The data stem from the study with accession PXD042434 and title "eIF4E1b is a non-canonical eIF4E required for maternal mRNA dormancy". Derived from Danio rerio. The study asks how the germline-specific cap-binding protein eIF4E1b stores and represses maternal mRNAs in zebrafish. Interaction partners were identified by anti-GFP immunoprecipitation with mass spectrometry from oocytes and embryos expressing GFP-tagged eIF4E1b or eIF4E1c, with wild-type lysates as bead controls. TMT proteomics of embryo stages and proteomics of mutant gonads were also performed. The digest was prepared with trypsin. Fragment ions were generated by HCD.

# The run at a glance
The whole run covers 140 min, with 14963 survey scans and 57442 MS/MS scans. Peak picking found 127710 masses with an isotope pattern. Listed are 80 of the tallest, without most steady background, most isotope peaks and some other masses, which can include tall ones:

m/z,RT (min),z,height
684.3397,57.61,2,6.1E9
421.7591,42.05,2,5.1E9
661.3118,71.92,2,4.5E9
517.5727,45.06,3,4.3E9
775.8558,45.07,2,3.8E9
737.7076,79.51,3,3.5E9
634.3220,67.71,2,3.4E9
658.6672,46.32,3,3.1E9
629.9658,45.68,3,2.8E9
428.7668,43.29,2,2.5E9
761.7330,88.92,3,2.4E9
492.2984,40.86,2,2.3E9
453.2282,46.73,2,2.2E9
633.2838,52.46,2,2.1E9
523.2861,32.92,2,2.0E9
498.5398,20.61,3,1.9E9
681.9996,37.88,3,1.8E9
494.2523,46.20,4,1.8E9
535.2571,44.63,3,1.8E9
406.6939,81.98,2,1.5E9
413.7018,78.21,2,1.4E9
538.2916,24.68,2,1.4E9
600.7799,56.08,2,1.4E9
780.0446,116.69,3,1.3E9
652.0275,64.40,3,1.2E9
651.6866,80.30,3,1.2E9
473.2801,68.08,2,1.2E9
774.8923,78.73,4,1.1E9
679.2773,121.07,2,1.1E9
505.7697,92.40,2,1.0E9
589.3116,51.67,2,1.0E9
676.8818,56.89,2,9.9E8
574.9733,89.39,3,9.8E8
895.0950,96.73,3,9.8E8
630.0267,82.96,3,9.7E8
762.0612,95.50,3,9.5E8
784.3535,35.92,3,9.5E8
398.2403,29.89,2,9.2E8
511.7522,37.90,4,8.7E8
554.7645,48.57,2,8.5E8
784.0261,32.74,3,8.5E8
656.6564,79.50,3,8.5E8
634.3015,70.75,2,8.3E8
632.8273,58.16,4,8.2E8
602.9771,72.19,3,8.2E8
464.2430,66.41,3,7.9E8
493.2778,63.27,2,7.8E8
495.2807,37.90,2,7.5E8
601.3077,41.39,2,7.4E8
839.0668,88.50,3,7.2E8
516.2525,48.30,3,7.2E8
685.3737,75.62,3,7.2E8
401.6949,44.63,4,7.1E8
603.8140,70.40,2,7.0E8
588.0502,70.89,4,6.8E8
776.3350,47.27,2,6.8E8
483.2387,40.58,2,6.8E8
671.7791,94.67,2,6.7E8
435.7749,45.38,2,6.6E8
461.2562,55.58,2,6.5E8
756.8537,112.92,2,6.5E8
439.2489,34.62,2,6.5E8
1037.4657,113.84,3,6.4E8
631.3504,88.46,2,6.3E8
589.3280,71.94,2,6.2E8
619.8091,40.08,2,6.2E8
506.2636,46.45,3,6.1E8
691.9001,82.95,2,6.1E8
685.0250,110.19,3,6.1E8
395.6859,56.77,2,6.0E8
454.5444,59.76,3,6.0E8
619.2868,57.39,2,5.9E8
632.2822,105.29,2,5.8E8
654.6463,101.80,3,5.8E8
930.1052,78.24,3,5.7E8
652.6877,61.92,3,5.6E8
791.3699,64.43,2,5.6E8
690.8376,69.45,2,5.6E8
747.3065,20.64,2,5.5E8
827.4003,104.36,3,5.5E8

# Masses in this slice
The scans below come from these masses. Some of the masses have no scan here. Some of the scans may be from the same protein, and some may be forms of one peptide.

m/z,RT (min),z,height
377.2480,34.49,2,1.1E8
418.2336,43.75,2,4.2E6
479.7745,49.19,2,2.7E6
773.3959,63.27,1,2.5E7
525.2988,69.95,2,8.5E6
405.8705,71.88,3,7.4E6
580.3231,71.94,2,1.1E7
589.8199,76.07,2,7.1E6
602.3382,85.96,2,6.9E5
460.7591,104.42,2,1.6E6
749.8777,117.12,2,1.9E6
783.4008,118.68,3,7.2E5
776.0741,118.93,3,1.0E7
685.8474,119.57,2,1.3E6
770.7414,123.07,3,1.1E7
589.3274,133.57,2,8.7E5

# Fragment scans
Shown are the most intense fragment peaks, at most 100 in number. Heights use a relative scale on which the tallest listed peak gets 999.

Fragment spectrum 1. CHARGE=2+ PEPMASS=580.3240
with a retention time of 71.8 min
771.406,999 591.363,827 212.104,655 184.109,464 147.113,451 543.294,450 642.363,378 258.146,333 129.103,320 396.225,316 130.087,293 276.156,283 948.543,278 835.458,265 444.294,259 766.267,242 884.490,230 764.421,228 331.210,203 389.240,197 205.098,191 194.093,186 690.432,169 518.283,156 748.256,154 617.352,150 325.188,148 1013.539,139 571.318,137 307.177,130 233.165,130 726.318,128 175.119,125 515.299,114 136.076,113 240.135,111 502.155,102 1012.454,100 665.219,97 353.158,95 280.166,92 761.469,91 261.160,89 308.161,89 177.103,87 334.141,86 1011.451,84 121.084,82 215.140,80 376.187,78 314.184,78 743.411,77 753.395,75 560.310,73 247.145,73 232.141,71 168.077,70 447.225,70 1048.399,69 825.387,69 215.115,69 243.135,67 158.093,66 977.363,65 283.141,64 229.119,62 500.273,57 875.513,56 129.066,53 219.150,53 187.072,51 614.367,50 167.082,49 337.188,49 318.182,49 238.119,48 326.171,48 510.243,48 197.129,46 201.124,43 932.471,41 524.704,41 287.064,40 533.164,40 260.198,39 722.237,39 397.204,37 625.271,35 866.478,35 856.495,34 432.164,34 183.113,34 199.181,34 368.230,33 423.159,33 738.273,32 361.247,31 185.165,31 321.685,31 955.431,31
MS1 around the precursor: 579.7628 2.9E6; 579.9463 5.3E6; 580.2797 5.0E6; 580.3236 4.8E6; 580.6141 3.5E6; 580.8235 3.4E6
What each peak is: y1-H2O at 129.10, y1-NH3 at 130.09, y1 at 147.11, a2 at 184.11, b2-H2O at 194.09, internal T[-18.0106]L at 197.13, internal VE-CO at 201.12, b2 at 212.10, internal EI-CO at 215.14, internal FV-CO at 219.15, internal VE at 229.12, internal EI at 243.14, internal FV at 247.15, y2-H2O at 258.15, y2 at 276.16, b3-H2O at 307.18, b3-NH3 at 308.16, internal AFV at 318.18, b3 at 325.19, a4 at 368.23, internal FVE at 376.19, y3 at 389.24, b4 at 396.23, internal AFVE at 447.23, y4-H2O at 500.27, a5 at 515.30, y4 at 518.28, b5 at 543.29, p-H2O++ at 571.32, a6 at 614.37, y5 at 617.35, b6 at 642.36, a7 at 743.41, b7-H2O at 753.40, y6 at 764.42, b7 at 771.41, y7 at 835.46, a8 at 856.50, b8-H2O at 866.48, b8 at 884.49, y8 at 948.54, b9 at 1013.54
Possible identities:
1. QT[-18.0106]LAFVEIEK [probable]

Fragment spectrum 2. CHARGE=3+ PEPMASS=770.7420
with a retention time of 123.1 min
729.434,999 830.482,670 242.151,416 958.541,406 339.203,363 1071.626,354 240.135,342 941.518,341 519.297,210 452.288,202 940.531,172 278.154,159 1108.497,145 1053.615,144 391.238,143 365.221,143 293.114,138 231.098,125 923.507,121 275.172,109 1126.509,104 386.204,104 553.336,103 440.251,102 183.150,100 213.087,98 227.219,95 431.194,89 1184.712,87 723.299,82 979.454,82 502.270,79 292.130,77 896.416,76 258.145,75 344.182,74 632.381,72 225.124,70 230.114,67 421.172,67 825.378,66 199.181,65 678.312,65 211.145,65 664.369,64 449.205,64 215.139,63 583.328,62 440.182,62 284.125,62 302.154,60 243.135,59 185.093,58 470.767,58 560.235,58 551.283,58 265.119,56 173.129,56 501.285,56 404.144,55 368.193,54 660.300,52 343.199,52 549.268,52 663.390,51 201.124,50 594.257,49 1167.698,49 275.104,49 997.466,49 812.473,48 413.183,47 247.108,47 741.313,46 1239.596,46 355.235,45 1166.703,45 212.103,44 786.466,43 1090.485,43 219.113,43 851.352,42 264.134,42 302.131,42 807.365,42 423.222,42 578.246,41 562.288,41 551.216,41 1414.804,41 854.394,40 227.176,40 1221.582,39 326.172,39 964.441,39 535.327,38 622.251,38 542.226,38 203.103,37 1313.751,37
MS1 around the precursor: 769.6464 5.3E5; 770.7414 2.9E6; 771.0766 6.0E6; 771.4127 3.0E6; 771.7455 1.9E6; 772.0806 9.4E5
What each peak is: internal SL-CO at 173.13, internal PI-CO at 183.15, internal IL-CO at 199.18, internal SL at 201.12, internal TE-CO at 203.10, internal PI at 211.15, internal QT-H2O at 212.10, internal TE-H2O at 213.09, internal EI-CO at 215.14, internal FA at 219.11, internal EI-H2O at 225.12, internal IL at 227.18, internal QT at 230.11, internal TE at 231.10, b3-H2O at 240.14, internal LQ at 242.15, internal EI at 243.14, b3 at 258.15, internal QY-CO at 264.13, internal YE-CO at 265.12, internal YE-H2O at 275.10, y2 at 278.15, internal QY at 292.13, internal YE at 293.11, internal TEI-H2O at 326.17, internal PIQ at 339.20, internal LQT at 343.20, internal TEI at 344.18, internal ILQ at 355.24, y6++ at 365.22, b4-H2O at 368.19, b4 at 386.20, y3 at 391.24, internal QYE at 421.17, internal YEF at 440.18, internal LQTP at 440.25, internal EFAT at 449.21, internal PIQL at 452.29, y8-H2O++ at 470.77, y4-H2O at 501.29, y4-NH3 at 502.27, y4 at 519.30, b5 at 549.27, internal PIQLM at 583.33, y5 at 632.38, b6-H2O at 660.30, b6 at 678.31, y6 at 729.43, b7-H2O at 807.37, y7-H2O at 812.47, b7 at 825.38, y7 at 830.48, b8 at 896.42, y8-H2O at 940.53, y8-NH3 at 941.52, y8 at 958.54, b9-H2O at 979.45, b9 at 997.47, y9-H2O at 1053.62, y9 at 1071.63, b10-H2O at 1108.50, b10 at 1126.51, y10-H2O at 1166.70, y10-H2O isotope at 1167.70, y10 at 1184.71, b11-H2O at 1221.58, b11 at 1239.60, y11 at 1313.75, y12 at 1414.80
Possible identities:
1. GSLQYEFATEILQTPIQLMK [uncertain]
2. GSLQYEFATEILQTPLQLMK [uncertain]

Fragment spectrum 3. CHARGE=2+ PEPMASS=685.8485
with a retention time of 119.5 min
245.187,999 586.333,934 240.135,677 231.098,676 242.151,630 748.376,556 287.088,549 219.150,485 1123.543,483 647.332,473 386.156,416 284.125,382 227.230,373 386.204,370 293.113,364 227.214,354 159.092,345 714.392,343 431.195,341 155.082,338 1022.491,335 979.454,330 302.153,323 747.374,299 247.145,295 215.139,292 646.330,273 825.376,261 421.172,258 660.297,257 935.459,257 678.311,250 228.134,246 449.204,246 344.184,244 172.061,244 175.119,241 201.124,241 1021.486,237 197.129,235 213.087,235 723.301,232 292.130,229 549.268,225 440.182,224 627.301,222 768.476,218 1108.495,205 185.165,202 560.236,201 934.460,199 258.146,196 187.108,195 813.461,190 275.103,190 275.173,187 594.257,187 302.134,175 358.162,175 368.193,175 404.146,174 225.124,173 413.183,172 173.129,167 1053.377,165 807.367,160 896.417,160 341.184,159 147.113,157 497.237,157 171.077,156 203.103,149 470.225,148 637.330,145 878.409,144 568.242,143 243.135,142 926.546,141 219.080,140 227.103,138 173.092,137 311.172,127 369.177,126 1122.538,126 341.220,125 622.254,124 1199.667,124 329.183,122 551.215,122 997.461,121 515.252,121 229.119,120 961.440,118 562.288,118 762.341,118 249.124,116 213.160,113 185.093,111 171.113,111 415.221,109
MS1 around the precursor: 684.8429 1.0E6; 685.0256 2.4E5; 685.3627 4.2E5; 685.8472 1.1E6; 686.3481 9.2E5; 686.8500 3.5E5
What each peak is: b3-H2O at 240.14, y2 at 245.19, b3 at 258.15, b4-H2O at 368.19, b4-NH3 at 369.18, b4 at 386.20, b5 at 549.27, b6-H2O at 660.30, b6 at 678.31, b7-H2O at 807.37, b7 at 825.38, b8-H2O at 878.41, b8 at 896.42, b9-H2O at 979.45, b9 at 997.46, b10-H2O at 1108.50
Possible identities:
1. GSLQYEFATEIL [secure]

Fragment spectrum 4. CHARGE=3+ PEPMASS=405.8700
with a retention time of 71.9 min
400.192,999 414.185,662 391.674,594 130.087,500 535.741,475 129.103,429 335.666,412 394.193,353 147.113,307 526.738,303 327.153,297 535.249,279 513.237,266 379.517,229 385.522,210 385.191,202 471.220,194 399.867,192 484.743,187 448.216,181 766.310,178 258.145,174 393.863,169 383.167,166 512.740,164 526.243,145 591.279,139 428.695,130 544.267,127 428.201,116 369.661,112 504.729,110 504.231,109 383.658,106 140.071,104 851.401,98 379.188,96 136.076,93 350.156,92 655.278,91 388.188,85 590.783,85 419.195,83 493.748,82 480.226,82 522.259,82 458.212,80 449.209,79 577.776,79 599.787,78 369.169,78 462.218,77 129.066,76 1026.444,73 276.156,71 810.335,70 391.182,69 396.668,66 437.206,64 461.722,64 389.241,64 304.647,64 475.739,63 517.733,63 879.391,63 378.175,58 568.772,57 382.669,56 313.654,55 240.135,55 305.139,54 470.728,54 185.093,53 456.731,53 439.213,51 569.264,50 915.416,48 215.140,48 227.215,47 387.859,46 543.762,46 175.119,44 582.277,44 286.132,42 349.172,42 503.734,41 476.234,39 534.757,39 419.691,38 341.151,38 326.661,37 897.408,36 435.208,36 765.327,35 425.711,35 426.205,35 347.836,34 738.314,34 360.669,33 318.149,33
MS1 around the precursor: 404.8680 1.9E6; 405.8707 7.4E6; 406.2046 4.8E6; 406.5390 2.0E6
Relative to scan 1, this peptide measures about 55.95 Da heavier. Shared peaks include that scan's y1, y2 and y3.
What each peak is: y1-H2O at 129.10, y1-NH3 at 130.09, y1 at 147.11, y2-H2O at 258.15, y2 at 276.16, y3 at 389.24, p-H2O+++ at 399.87, p-NH3+++ at 400.19, y7-H2O++ at 428.20, y7-NH3++ at 428.70, y7++ at 437.21, y8-H2O++ at 484.74, y8++ at 493.75, y9++ at 544.27, b7-NH3 at 810.34
Possible identities:
1. QTLAFVEIEK and a calcium ion in place of two protons (+37.947 Da), position not fixed by the fragments [probable]

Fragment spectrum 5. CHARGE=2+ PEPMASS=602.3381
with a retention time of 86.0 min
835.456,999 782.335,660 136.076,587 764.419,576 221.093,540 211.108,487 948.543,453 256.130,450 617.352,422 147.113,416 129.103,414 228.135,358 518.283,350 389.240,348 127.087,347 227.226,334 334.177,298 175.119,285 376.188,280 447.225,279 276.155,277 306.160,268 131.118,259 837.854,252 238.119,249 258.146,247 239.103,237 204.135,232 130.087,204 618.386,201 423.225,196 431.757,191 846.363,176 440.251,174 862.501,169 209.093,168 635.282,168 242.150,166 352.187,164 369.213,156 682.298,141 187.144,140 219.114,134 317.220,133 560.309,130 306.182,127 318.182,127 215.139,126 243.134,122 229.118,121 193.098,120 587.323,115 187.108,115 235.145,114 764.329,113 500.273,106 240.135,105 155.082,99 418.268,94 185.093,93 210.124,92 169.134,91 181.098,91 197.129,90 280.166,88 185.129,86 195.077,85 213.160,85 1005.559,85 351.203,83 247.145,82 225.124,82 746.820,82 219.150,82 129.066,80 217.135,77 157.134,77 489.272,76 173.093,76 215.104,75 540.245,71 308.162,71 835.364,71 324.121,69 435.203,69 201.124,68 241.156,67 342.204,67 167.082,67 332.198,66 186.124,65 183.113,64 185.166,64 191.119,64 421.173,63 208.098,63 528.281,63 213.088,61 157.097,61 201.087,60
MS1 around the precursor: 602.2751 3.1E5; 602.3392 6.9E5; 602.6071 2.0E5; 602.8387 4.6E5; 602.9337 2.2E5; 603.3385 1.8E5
Relative to scan 4, the neutral mass is about 11.93 Da lighter. Recurring here: that scan's y1, y2 and y3.
What each peak is: a1 at 127.09, y1-H2O at 129.10, y1-NH3 at 130.09, y1 at 147.11, b1 at 155.08, a2 at 228.14, b2-H2O at 238.12, b2-NH3 at 239.10, b2 at 256.13, y2-H2O at 258.15, y2 at 276.16, internal AFV at 318.18, internal LAF at 332.20, internal VEI at 342.20, b3-H2O at 351.20, b3-NH3 at 352.19, b3 at 369.21, internal FVE at 376.19, y3 at 389.24, b4-NH3 at 423.23, b4 at 440.25, internal AFVE at 447.23, internal FVEI at 489.27, y4-H2O at 500.27, y4 at 518.28, b5 at 587.32, y5 at 617.35, y6 at 764.42, y7 at 835.46, y8 at 948.54
Possible identities:
1. [+26.0157]-QTLAFVEIEK [probable]

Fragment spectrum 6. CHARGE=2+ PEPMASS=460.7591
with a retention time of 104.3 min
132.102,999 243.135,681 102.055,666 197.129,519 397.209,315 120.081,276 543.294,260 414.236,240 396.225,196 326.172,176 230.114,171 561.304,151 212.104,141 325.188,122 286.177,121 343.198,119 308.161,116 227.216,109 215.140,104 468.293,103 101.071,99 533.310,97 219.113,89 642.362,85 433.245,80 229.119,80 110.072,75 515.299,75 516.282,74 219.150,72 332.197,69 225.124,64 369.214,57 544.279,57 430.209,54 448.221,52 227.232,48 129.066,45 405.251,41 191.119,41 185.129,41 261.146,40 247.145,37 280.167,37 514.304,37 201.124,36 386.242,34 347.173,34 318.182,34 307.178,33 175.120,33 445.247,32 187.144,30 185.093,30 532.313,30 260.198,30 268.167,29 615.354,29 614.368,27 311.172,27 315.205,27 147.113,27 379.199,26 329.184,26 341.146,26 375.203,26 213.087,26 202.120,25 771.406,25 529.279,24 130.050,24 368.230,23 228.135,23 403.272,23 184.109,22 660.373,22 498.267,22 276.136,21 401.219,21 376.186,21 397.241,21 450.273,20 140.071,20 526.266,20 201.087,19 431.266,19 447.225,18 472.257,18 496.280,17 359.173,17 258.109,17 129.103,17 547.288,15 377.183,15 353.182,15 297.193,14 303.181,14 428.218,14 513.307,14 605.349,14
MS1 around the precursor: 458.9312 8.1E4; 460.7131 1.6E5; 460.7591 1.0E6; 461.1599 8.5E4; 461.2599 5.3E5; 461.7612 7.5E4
What each peak is: a1 at 101.07, imm E at 102.06, imm F at 120.08, y1 at 132.10, internal LA at 185.13, internal TL-CO at 187.14, internal AF-CO at 191.12, internal TL-H2O at 197.13, internal VE-CO at 201.12, a2 at 202.12, b2-H2O at 212.10, b2-NH3 at 213.09, internal TL at 215.14, internal AF at 219.11, internal FV-CO at 219.15, internal VE at 229.12, b2 at 230.11, y2-H2O at 243.14, internal FV at 247.15, y2 at 261.15, internal TLA-H2O at 268.17, internal TLA at 286.18, a3 at 315.21, internal AFV at 318.18, b3-H2O at 325.19, b3-NH3 at 326.17, internal LAF at 332.20, b3 at 343.20, internal FVE at 376.19, a4 at 386.24, b4-H2O at 396.23, b4-NH3 at 397.21, b4 at 414.24, internal LAFV at 431.27, internal TLAF at 433.25, internal AFVE at 447.23, a5 at 533.31, b5-H2O at 543.29, b5-NH3 at 544.28, b5 at 561.30, b6-H2O at 642.36, b6 at 660.37, b7-H2O at 771.41
Possible identities:
1. QTLAFVEI [secure]

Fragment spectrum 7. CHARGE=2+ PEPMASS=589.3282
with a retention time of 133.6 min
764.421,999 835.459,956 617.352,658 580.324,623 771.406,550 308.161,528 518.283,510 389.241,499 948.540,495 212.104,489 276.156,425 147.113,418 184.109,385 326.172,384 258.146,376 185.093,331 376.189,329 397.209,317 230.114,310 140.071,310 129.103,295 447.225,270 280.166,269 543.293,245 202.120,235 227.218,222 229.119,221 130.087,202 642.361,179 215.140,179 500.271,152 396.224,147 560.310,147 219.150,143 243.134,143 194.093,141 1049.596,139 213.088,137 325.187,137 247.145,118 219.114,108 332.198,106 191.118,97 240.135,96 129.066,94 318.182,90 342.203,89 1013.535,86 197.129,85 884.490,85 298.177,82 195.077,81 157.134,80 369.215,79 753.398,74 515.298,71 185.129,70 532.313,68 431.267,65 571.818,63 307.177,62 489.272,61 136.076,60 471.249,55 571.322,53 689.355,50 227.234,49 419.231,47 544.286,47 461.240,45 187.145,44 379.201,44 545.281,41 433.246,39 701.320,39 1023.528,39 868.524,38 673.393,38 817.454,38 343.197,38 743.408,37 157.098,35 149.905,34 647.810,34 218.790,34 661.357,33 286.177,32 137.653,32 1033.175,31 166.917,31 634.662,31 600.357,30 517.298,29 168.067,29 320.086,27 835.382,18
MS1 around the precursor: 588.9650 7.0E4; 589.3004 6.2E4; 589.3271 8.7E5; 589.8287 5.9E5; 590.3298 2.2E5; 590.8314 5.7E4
Compared with scan 1, this peptide measures about 18.01 Da heavier. Recurring here: scan 1's y1, y2, y3, y4, y5, y6, y7 and y8. Shifted by that mass: that scan's b2 to 230.11, b3 to 343.20.
What each peak is: y1-H2O at 129.10, y1-NH3 at 130.09, y1 at 147.11, internal LA-CO at 157.13, internal LA at 185.13, internal TL-CO at 187.15, internal AF-CO at 191.12, internal TL-H2O at 197.13, a2 at 202.12, b2-H2O at 212.10, b2-NH3 at 213.09, internal TL at 215.14, internal AF at 219.11, internal FV-CO at 219.15, internal VE at 229.12, b2 at 230.11, internal EI at 243.13, internal FV at 247.15, y2-H2O at 258.15, y2 at 276.16, internal TLA at 286.18, internal AFV at 318.18, b3-H2O at 325.19, b3-NH3 at 326.17, internal LAF at 332.20, internal VEI at 342.20, b3 at 343.20, internal FVE at 376.19, y3 at 389.24, b4-H2O at 396.22, b4-NH3 at 397.21, internal LAFV at 431.27, internal TLAF at 433.25, internal AFVE at 447.23, internal VEIE at 471.25, internal FVEI at 489.27, y4-H2O at 500.27, y4 at 518.28, b5-H2O at 543.29, p-H2O++ at 580.32, y5 at 617.35, b6-H2O at 642.36, y6 at 764.42, b7-H2O at 771.41, y7-H2O at 817.45, y7 at 835.46, b8-H2O at 884.49, y8 at 948.54, b9-H2O at 1013.54, y9 at 1049.60
Possible identities:
1. QTLAFVEIEK [secure]

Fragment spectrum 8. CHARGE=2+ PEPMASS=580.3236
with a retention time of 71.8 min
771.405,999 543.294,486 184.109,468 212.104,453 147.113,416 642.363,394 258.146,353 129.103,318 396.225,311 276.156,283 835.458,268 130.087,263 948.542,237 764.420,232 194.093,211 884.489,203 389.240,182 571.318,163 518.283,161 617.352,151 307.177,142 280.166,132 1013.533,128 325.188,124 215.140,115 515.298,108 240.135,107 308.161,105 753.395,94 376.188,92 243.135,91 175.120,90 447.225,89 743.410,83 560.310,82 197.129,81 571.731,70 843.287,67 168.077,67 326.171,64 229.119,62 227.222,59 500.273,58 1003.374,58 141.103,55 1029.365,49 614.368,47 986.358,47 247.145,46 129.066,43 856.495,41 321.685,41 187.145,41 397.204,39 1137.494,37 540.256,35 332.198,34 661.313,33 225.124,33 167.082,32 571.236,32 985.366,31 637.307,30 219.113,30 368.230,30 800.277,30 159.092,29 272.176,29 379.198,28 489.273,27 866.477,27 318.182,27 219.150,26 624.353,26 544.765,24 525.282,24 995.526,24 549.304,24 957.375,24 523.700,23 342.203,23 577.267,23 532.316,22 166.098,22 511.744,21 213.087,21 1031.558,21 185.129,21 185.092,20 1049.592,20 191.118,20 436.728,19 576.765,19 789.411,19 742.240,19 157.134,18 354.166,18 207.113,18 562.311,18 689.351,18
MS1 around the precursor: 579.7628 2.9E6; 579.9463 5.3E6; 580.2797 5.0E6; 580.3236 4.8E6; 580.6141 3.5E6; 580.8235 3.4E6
The same precursor as scan 1 and at about the same time. Shared peaks include that scan's y1, y2, y3, y4, y5, y6, y7 and y8.
What each peak is: y1-H2O at 129.10, y1-NH3 at 130.09, y1 at 147.11, internal LA-CO at 157.13, a2 at 184.11, internal LA at 185.13, internal AF-CO at 191.12, b2-H2O at 194.09, internal T[-18.0106]L at 197.13, b2 at 212.10, internal EI-CO at 215.14, internal AF at 219.11, internal FV-CO at 219.15, internal EI-H2O at 225.12, internal VE at 229.12, internal EI at 243.14, internal FV at 247.15, y2-H2O at 258.15, y2 at 276.16, b3-H2O at 307.18, b3-NH3 at 308.16, internal AFV at 318.18, b3 at 325.19, internal LAF at 332.20, internal VEI at 342.20, a4 at 368.23, internal FVE at 376.19, b4-NH3 at 379.20, y3 at 389.24, b4 at 396.23, internal AFVE at 447.23, internal FVEI at 489.27, y4-H2O at 500.27, a5 at 515.30, y4 at 518.28, b5-H2O at 525.28, b5 at 543.29, p-H2O++ at 571.32, a6 at 614.37, y5 at 617.35, b6-H2O at 624.35, b6 at 642.36, a7 at 743.41, b7-H2O at 753.40, y6 at 764.42, b7 at 771.41, y7 at 835.46, a8 at 856.50, b8-H2O at 866.48, b8 at 884.49, y8 at 948.54, b9-H2O at 995.53, b9 at 1013.53
Possible identities:
1. QT[-18.0106]LAFVEIEK [probable]

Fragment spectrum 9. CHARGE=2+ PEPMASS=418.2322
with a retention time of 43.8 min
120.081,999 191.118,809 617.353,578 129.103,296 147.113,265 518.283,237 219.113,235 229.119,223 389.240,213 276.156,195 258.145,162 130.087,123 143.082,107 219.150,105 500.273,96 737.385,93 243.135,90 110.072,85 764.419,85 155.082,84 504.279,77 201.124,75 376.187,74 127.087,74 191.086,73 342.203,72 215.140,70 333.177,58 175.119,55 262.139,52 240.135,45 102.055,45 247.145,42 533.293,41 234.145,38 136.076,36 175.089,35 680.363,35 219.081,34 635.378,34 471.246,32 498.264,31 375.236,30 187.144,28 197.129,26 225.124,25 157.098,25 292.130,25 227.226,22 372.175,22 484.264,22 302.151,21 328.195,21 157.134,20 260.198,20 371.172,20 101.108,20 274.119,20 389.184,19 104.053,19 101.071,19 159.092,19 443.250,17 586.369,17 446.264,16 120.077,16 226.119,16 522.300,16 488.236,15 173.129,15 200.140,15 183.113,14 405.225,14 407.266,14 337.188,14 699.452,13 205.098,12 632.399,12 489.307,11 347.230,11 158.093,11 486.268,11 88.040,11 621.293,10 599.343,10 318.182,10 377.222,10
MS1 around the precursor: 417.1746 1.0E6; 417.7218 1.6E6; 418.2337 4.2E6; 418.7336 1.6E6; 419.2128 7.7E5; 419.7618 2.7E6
Relative to scan 7, the neutral mass is about 342.19 Da lighter. Recurring here: that scan's y1, y2, y3, y4, y5 and y6.
What each peak is: imm K at 101.11, imm E at 102.06, imm F at 120.08, y1-H2O at 129.10, y1-NH3 at 130.09, y1 at 147.11, a2 at 191.12, internal VE-CO at 201.12, internal EI-CO at 215.14, b2 at 219.11, internal FV-CO at 219.15, internal EI-H2O at 225.12, internal VE at 229.12, internal EI at 243.14, internal FV at 247.15, y2-H2O at 258.15, y2 at 276.16, b3 at 318.18, internal VEI at 342.20, internal EIE at 372.18, internal FVE at 376.19, y3 at 389.24, internal VEIE at 471.25, y4-H2O at 500.27, y4 at 518.28, y5-H2O at 599.34, y5 at 617.35, y6 at 764.42
Possible identities:
1. AFVEIEK [secure]

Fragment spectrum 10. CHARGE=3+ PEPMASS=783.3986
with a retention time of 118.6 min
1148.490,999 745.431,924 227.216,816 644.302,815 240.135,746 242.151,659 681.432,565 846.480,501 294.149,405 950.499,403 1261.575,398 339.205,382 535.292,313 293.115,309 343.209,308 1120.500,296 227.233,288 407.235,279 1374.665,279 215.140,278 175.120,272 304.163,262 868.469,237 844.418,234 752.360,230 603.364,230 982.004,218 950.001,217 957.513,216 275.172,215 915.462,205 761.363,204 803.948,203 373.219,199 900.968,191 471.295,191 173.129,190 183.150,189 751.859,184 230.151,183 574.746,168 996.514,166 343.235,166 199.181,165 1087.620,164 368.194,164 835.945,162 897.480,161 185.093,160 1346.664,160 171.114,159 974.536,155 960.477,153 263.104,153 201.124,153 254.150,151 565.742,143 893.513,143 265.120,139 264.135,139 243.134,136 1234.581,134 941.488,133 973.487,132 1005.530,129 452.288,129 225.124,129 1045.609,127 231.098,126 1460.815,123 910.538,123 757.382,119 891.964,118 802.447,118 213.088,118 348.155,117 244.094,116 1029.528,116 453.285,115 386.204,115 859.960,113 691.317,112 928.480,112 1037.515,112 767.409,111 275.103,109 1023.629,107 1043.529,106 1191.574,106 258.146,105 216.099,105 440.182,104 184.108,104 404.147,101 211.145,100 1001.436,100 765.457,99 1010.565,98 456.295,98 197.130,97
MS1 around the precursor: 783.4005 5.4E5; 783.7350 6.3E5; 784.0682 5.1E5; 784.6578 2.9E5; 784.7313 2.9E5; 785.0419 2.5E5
What each peak is: a3 at 230.15, b3-H2O at 240.14, b3 at 258.15, y2 at 294.15, internal PIQ at 339.21, y3-CH4SO at 343.24, b4-H2O at 368.19, y6++ at 373.22, b4 at 386.20, y3 at 407.24, internal PIQL at 452.29, y4-CH4SO at 471.30, y4 at 535.29, y6-CH4SO at 681.43, y6 at 745.43, y7 at 846.48, y8-CH4SO at 910.54, y16-CH4SO++ at 950.00, y16-CH4SO++ isotope at 950.50, y8-NH3 at 957.51, y16-NH3++ at 973.49, y8 at 974.54, y16++ at 982.00, b9-H2O at 1001.44, y9-CH4SO at 1023.63, y17-NH3++ at 1037.52, y9 at 1087.62, a10 at 1120.50, b10 at 1148.49, b11 at 1261.58, a12 at 1346.66, b12 at 1374.67
Possible identities:
1. GSLQYEFATEILQTPIQLM[+15.9949]K with a sodium ion in place of a proton (+21.982 Da); the site is not settled [uncertain]
2. GSLQYEFATEILQTPLQLM[+15.9949]K + a sodium ion in place of a proton (+21.982 Da) (site open) [uncertain]

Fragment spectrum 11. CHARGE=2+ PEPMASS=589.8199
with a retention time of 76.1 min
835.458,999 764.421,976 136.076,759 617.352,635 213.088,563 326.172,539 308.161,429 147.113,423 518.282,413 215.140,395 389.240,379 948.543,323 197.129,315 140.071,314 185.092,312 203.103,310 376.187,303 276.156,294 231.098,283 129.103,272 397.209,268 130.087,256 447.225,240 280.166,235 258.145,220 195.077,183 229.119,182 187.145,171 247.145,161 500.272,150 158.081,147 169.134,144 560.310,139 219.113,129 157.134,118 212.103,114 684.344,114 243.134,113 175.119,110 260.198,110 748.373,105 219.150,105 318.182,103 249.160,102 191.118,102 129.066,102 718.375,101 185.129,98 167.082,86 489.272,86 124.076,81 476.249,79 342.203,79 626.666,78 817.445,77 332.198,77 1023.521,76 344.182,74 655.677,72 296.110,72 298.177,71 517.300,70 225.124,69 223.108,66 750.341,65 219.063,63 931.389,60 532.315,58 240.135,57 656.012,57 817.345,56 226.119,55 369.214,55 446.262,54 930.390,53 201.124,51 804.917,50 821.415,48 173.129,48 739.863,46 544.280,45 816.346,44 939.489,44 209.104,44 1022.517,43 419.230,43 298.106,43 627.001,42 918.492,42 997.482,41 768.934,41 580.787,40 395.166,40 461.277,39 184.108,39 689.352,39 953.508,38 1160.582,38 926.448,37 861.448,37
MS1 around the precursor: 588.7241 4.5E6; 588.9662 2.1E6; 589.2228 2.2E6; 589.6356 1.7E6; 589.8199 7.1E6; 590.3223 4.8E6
Compared with scan 7, the neutral mass is about 0.98 Da heavier. Recurring here: scan 7's y1, y2, y3, y4, y5, y6, y7 and y8. Shifted by that mass: scan 7's b2 to 231.10, b3 to 344.18.
What each peak is: y1-H2O at 129.10, y1-NH3 at 130.09, y1 at 147.11, internal LA-CO at 157.13, internal LA at 185.13, internal TL-CO at 187.15, internal AF-CO at 191.12, internal TL-H2O at 197.13, internal VE-CO at 201.12, a2 at 203.10, b2-H2O at 213.09, internal TL at 215.14, internal AF at 219.11, internal FV-CO at 219.15, internal EI-H2O at 225.12, internal VE at 229.12, b2 at 231.10, internal EI at 243.13, internal FV at 247.15, y2-H2O at 258.15, y2 at 276.16, internal AFV at 318.18, b3-H2O at 326.17, internal LAF at 332.20, internal VEI at 342.20, b3 at 344.18, internal FVE at 376.19, y3 at 389.24, b4-H2O at 397.21, internal AFVE at 447.23, internal FVEI at 489.27, y4-H2O at 500.27, y4 at 518.28, b5-H2O at 544.28, y5 at 617.35, y6 at 764.42, y7-H2O at 817.45, y7 at 835.46, y8 at 948.54
Possible identities:
1. Q[+0.9840]TLAFVEIEK [secure]

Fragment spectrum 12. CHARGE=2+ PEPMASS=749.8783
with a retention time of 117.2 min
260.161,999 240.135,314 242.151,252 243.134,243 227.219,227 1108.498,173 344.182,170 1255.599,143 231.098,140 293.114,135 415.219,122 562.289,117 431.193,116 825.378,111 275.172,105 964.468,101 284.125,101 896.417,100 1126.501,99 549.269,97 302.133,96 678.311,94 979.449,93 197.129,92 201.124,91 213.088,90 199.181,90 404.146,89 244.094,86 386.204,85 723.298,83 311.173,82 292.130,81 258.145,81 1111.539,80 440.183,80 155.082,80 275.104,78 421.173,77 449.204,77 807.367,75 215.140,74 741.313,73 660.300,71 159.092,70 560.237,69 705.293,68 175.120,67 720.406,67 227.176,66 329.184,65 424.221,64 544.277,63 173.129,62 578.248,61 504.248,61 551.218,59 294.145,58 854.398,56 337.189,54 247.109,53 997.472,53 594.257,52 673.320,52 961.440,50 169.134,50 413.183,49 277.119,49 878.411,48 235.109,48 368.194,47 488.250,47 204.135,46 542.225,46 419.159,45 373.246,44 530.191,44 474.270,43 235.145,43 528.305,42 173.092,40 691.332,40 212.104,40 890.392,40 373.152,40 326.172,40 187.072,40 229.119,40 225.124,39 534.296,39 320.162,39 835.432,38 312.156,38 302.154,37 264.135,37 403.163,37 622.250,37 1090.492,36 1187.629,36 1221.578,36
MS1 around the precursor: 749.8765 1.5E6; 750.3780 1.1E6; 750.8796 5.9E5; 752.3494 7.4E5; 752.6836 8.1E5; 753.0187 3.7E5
Compared with scan 3, this peptide measures about 128.06 Da heavier. Recurring here: scan 3's b3, b4, b5, b6, b7, b8 and b9. Shifted by that mass: that scan's y2 to 373.25 (y3 here).
What each peak is: b3-H2O at 240.14, y2-H2O at 242.15, y2-NH3 at 243.13, b3 at 258.15, y2 at 260.16, internal ATE-H2O at 284.13, internal ATE at 302.13, internal SLQ-H2O at 311.17, internal FAT at 320.16, internal TEI-H2O at 326.17, internal SLQ at 329.18, internal TEI at 344.18, b4-H2O at 368.19, y3 at 373.25, b4 at 386.20, internal QYE-H2O at 403.16, internal ATEI at 415.22, internal QYE at 421.17, internal YEF at 440.18, internal EFAT at 449.20, b5 at 549.27, b6-H2O at 660.30, b6 at 678.31, b7-H2O at 807.37, b7 at 825.38, b8-H2O at 878.41, b8 at 896.42, b9-H2O at 979.45, b9 at 997.47, b10-H2O at 1108.50, b10 at 1126.50, b11-H2O at 1221.58
Possible identities:
1. GSLQYEFATEILQ [secure]

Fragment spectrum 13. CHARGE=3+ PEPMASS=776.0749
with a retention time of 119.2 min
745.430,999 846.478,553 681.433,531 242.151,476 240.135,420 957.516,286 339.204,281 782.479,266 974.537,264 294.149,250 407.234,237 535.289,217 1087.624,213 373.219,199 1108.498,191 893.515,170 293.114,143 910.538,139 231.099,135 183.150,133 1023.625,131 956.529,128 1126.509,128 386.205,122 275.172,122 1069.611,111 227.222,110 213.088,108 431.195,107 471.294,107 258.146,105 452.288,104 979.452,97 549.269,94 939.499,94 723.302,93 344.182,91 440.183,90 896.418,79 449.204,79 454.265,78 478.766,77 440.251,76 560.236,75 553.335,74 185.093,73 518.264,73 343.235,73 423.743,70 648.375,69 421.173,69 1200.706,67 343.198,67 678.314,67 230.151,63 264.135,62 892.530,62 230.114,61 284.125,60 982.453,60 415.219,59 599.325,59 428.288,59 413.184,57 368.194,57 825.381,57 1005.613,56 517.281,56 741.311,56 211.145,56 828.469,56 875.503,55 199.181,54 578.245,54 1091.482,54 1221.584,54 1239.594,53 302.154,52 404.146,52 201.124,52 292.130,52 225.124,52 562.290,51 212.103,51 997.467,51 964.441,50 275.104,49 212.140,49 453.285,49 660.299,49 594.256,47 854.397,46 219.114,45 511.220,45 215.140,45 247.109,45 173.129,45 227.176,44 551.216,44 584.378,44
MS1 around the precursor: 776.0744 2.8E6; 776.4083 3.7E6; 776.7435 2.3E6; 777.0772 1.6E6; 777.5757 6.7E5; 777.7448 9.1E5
What each peak is: internal SL-CO at 173.13, internal PI-CO at 183.15, internal IL-CO at 199.18, internal SL at 201.12, internal PI at 211.15, internal QT-H2O at 212.10, internal TE-H2O at 213.09, internal FA at 219.11, internal IL at 227.18, internal QT at 230.11, a3 at 230.15, internal TE at 231.10, b3-H2O at 240.14, internal LQ at 242.15, b3 at 258.15, internal QY-CO at 264.14, internal YE-H2O at 275.10, internal QY at 292.13, internal YE at 293.11, y2 at 294.15, internal PIQ at 339.20, internal LQT at 343.20, y3-CH4SO at 343.24, internal TEI at 344.18, b4-H2O at 368.19, y6++ at 373.22, b4 at 386.21, y3 at 407.23, internal ATEI at 415.22, internal QYE at 421.17, y7++ at 423.74, internal YEF at 440.18, internal LQTP at 440.25, internal EFAT at 449.20, internal PIQL at 452.29, y4-CH4SO at 471.29, y8-H2O++ at 478.77, internal YEFA at 511.22, y4-H2O at 517.28, y4-NH3 at 518.26, y4 at 535.29, b5 at 549.27, y5-CH4SO at 584.38, internal PIQLM[+15.9949] at 599.33, y5 at 648.38, b6-H2O at 660.30, b6 at 678.31, y6-CH4SO at 681.43, y6 at 745.43, y7-CH4SO at 782.48, b7 at 825.38, y7-H2O at 828.47, y7 at 846.48, b8 at 896.42, y8-CH4SO at 910.54, y8-H2O at 956.53, y8-NH3 at 957.52, y8 at 974.54, b9-H2O at 979.45, b9 at 997.47, y9-CH4SO at 1023.63, y9-H2O at 1069.61, y9 at 1087.62, b10-H2O at 1108.50, b10 at 1126.51, y10 at 1200.71, b11-H2O at 1221.58, b11 at 1239.59
Possible identities:
1. GSLQYEFATEILQTPIQLM[+15.9949]K [uncertain]
2. GSLQYEFATEILQTPLQLM[+15.9949]K [uncertain]

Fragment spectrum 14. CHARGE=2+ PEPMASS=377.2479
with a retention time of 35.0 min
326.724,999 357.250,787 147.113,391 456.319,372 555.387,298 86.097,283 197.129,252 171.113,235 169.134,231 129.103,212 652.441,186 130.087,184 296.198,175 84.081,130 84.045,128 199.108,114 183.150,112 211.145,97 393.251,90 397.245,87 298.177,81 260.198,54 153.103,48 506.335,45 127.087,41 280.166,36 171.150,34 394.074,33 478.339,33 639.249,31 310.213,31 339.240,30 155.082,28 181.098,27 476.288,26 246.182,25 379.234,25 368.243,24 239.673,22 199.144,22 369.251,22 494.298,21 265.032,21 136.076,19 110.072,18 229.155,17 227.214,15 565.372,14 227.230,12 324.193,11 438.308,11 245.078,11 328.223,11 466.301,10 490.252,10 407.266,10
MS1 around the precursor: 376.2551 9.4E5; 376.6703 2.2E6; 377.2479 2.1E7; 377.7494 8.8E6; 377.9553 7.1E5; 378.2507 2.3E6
What each peak is: imm K-NH3 at 84.08, imm L/I at 86.10, y1-H2O at 129.10, y1-NH3 at 130.09, y1 at 147.11, internal PV-CO at 169.13, a2 at 171.11, internal VV-CO at 171.15, b2-H2O at 181.10, internal PI-CO at 183.15, internal PV at 197.13, b2 at 199.11, internal VV at 199.14, internal PI at 211.15, y2 at 260.20, b3-H2O at 280.17, internal PVV at 296.20, b3 at 298.18, internal VPI at 310.21, y6++ at 326.72, y3-H2O at 339.24, y3 at 357.25, p-H2O++ at 368.24, a4 at 369.25, b4-H2O at 379.23, internal PVVP at 393.25, b4 at 397.25, y4-H2O at 438.31, y4 at 456.32, a5 at 466.30, b5-H2O at 476.29, b5 at 494.30, internal PVVPI at 506.34, y5 at 555.39, y6 at 652.44
Possible identities:
1. TPVVPIK [secure]

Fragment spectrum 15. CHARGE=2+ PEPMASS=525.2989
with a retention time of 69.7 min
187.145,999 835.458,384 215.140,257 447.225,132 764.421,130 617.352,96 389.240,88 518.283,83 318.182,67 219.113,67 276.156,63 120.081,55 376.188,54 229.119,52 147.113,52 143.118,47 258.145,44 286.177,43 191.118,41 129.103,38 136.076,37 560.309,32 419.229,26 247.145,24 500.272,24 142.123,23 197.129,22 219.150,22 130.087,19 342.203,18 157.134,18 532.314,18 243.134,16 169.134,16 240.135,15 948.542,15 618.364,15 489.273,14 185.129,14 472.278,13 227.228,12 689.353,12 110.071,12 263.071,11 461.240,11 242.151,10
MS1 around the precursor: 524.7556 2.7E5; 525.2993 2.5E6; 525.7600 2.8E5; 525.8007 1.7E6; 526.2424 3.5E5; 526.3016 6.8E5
Compared with scan 7, the neutral mass is about 128.06 Da lighter. Recurring here: that scan's y1, y2, y3, y4, y5, y6, y7 and y8. Shifted by that mass: scan 7's b3 to 215.14 (b2 here).
What each peak is: imm F at 120.08, y1-H2O at 129.10, y1-NH3 at 130.09, y1 at 147.11, internal LA-CO at 157.13, internal LA at 185.13, a2 at 187.15, internal AF-CO at 191.12, b2-H2O at 197.13, b2 at 215.14, internal AF at 219.11, internal FV-CO at 219.15, internal VE at 229.12, internal EI at 243.13, internal FV at 247.15, y2-H2O at 258.15, y2 at 276.16, b3 at 286.18, internal AFV at 318.18, internal VEI at 342.20, internal FVE at 376.19, y3 at 389.24, internal AFVE at 447.23, internal FVEI at 489.27, y4-H2O at 500.27, y4 at 518.28, b5 at 532.31, y5 at 617.35, y6 at 764.42, y7 at 835.46, y8 at 948.54
Possible identities:
1. TLAFVEIEK [secure]

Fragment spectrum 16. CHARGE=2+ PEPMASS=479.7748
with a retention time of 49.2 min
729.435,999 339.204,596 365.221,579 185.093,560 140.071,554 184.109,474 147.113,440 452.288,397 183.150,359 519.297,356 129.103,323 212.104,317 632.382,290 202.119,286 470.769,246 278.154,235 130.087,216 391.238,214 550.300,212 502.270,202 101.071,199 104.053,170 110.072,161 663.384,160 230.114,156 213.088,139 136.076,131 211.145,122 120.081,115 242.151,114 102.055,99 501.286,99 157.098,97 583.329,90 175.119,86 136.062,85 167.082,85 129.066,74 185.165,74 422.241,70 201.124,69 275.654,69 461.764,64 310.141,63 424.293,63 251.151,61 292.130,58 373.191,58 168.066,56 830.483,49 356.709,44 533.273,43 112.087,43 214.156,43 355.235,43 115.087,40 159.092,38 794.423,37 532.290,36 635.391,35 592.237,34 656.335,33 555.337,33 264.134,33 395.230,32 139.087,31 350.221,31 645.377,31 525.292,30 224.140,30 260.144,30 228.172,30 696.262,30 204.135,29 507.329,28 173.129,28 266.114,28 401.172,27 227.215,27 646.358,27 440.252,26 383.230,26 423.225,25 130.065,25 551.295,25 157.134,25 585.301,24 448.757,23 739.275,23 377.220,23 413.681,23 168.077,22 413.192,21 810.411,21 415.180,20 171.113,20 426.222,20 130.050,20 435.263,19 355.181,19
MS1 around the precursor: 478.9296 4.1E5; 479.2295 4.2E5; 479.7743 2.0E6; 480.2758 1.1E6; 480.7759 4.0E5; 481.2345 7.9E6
What each peak is: a1 at 101.07, imm M at 104.05, y1-H2O at 129.10, y1-NH3 at 130.09, y1 at 147.11, internal PI-CO at 183.15, a2 at 202.12, internal PI at 211.15, b2-H2O at 212.10, b2-NH3 at 213.09, internal IQ-CO at 214.16, b2 at 230.11, internal IQ at 242.15, y2-H2O at 260.14, y2 at 278.15, b3-NH3 at 310.14, internal PIQ at 339.20, internal IQL at 355.24, y6-NH3++ at 356.71, y6++ at 365.22, internal QLM at 373.19, y3 at 391.24, b4-H2O at 422.24, b4-NH3 at 423.23, b4 at 440.25, internal PIQL at 452.29, p-H2O++ at 470.77, y4-H2O at 501.29, y4-NH3 at 502.27, y4 at 519.30, b5-H2O at 550.30, internal PIQLM at 583.33, y5 at 632.38, b6-H2O at 663.38, y6 at 729.44, b7-H2O at 794.42, y7 at 830.48
Possible identities:
1. QTPIQLMK [uncertain]
2. QTPLQLMK [uncertain]

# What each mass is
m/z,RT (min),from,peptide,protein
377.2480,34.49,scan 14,TPVVPIK,vtg1
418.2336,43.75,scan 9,AFVEIEK,vtg1
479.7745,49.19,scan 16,QTPIQLMK (I or L uncertain),vtg1
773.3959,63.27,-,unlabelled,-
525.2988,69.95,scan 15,TLAFVEIEK,vtg1
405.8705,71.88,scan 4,QTLAFVEIEK with a calcium ion in place of two protons (+37.947 Da) (unlocalised),vtg1
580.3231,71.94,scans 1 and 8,QT[-18.0106]LAFVEIEK,vtg1
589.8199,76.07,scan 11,Q[+0.9840]TLAFVEIEK,vtg1
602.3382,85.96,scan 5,[+26.0157]-QTLAFVEIEK,vtg1
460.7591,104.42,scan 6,QTLAFVEI,vtg1
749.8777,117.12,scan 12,GSLQYEFATEILQ,vtg1
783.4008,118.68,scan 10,"GSLQYEFATEILQTPIQLM[+15.9949]K plus a sodium ion in place of a proton (+21.982 Da), site not determined (I or L uncertain)",vtg1
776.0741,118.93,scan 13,GSLQYEFATEILQTPIQLM[+15.9949]K (I or L uncertain),vtg1
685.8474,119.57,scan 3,GSLQYEFATEIL,vtg1
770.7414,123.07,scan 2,GSLQYEFATEILQTPIQLMK (I or L uncertain),vtg1
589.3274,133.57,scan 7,QTLAFVEIEK,vtg1

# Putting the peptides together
- Scans 1, 2, 3, 4, 5, 6, 7, 8, 9, 10, 11, 12, 13, 14, 15 and 16: 9 peptides of Vitellogenin 1 (vtg1, Q1LWN2). These scans cover residues 260-276 and 283-302 of its 1362 residues.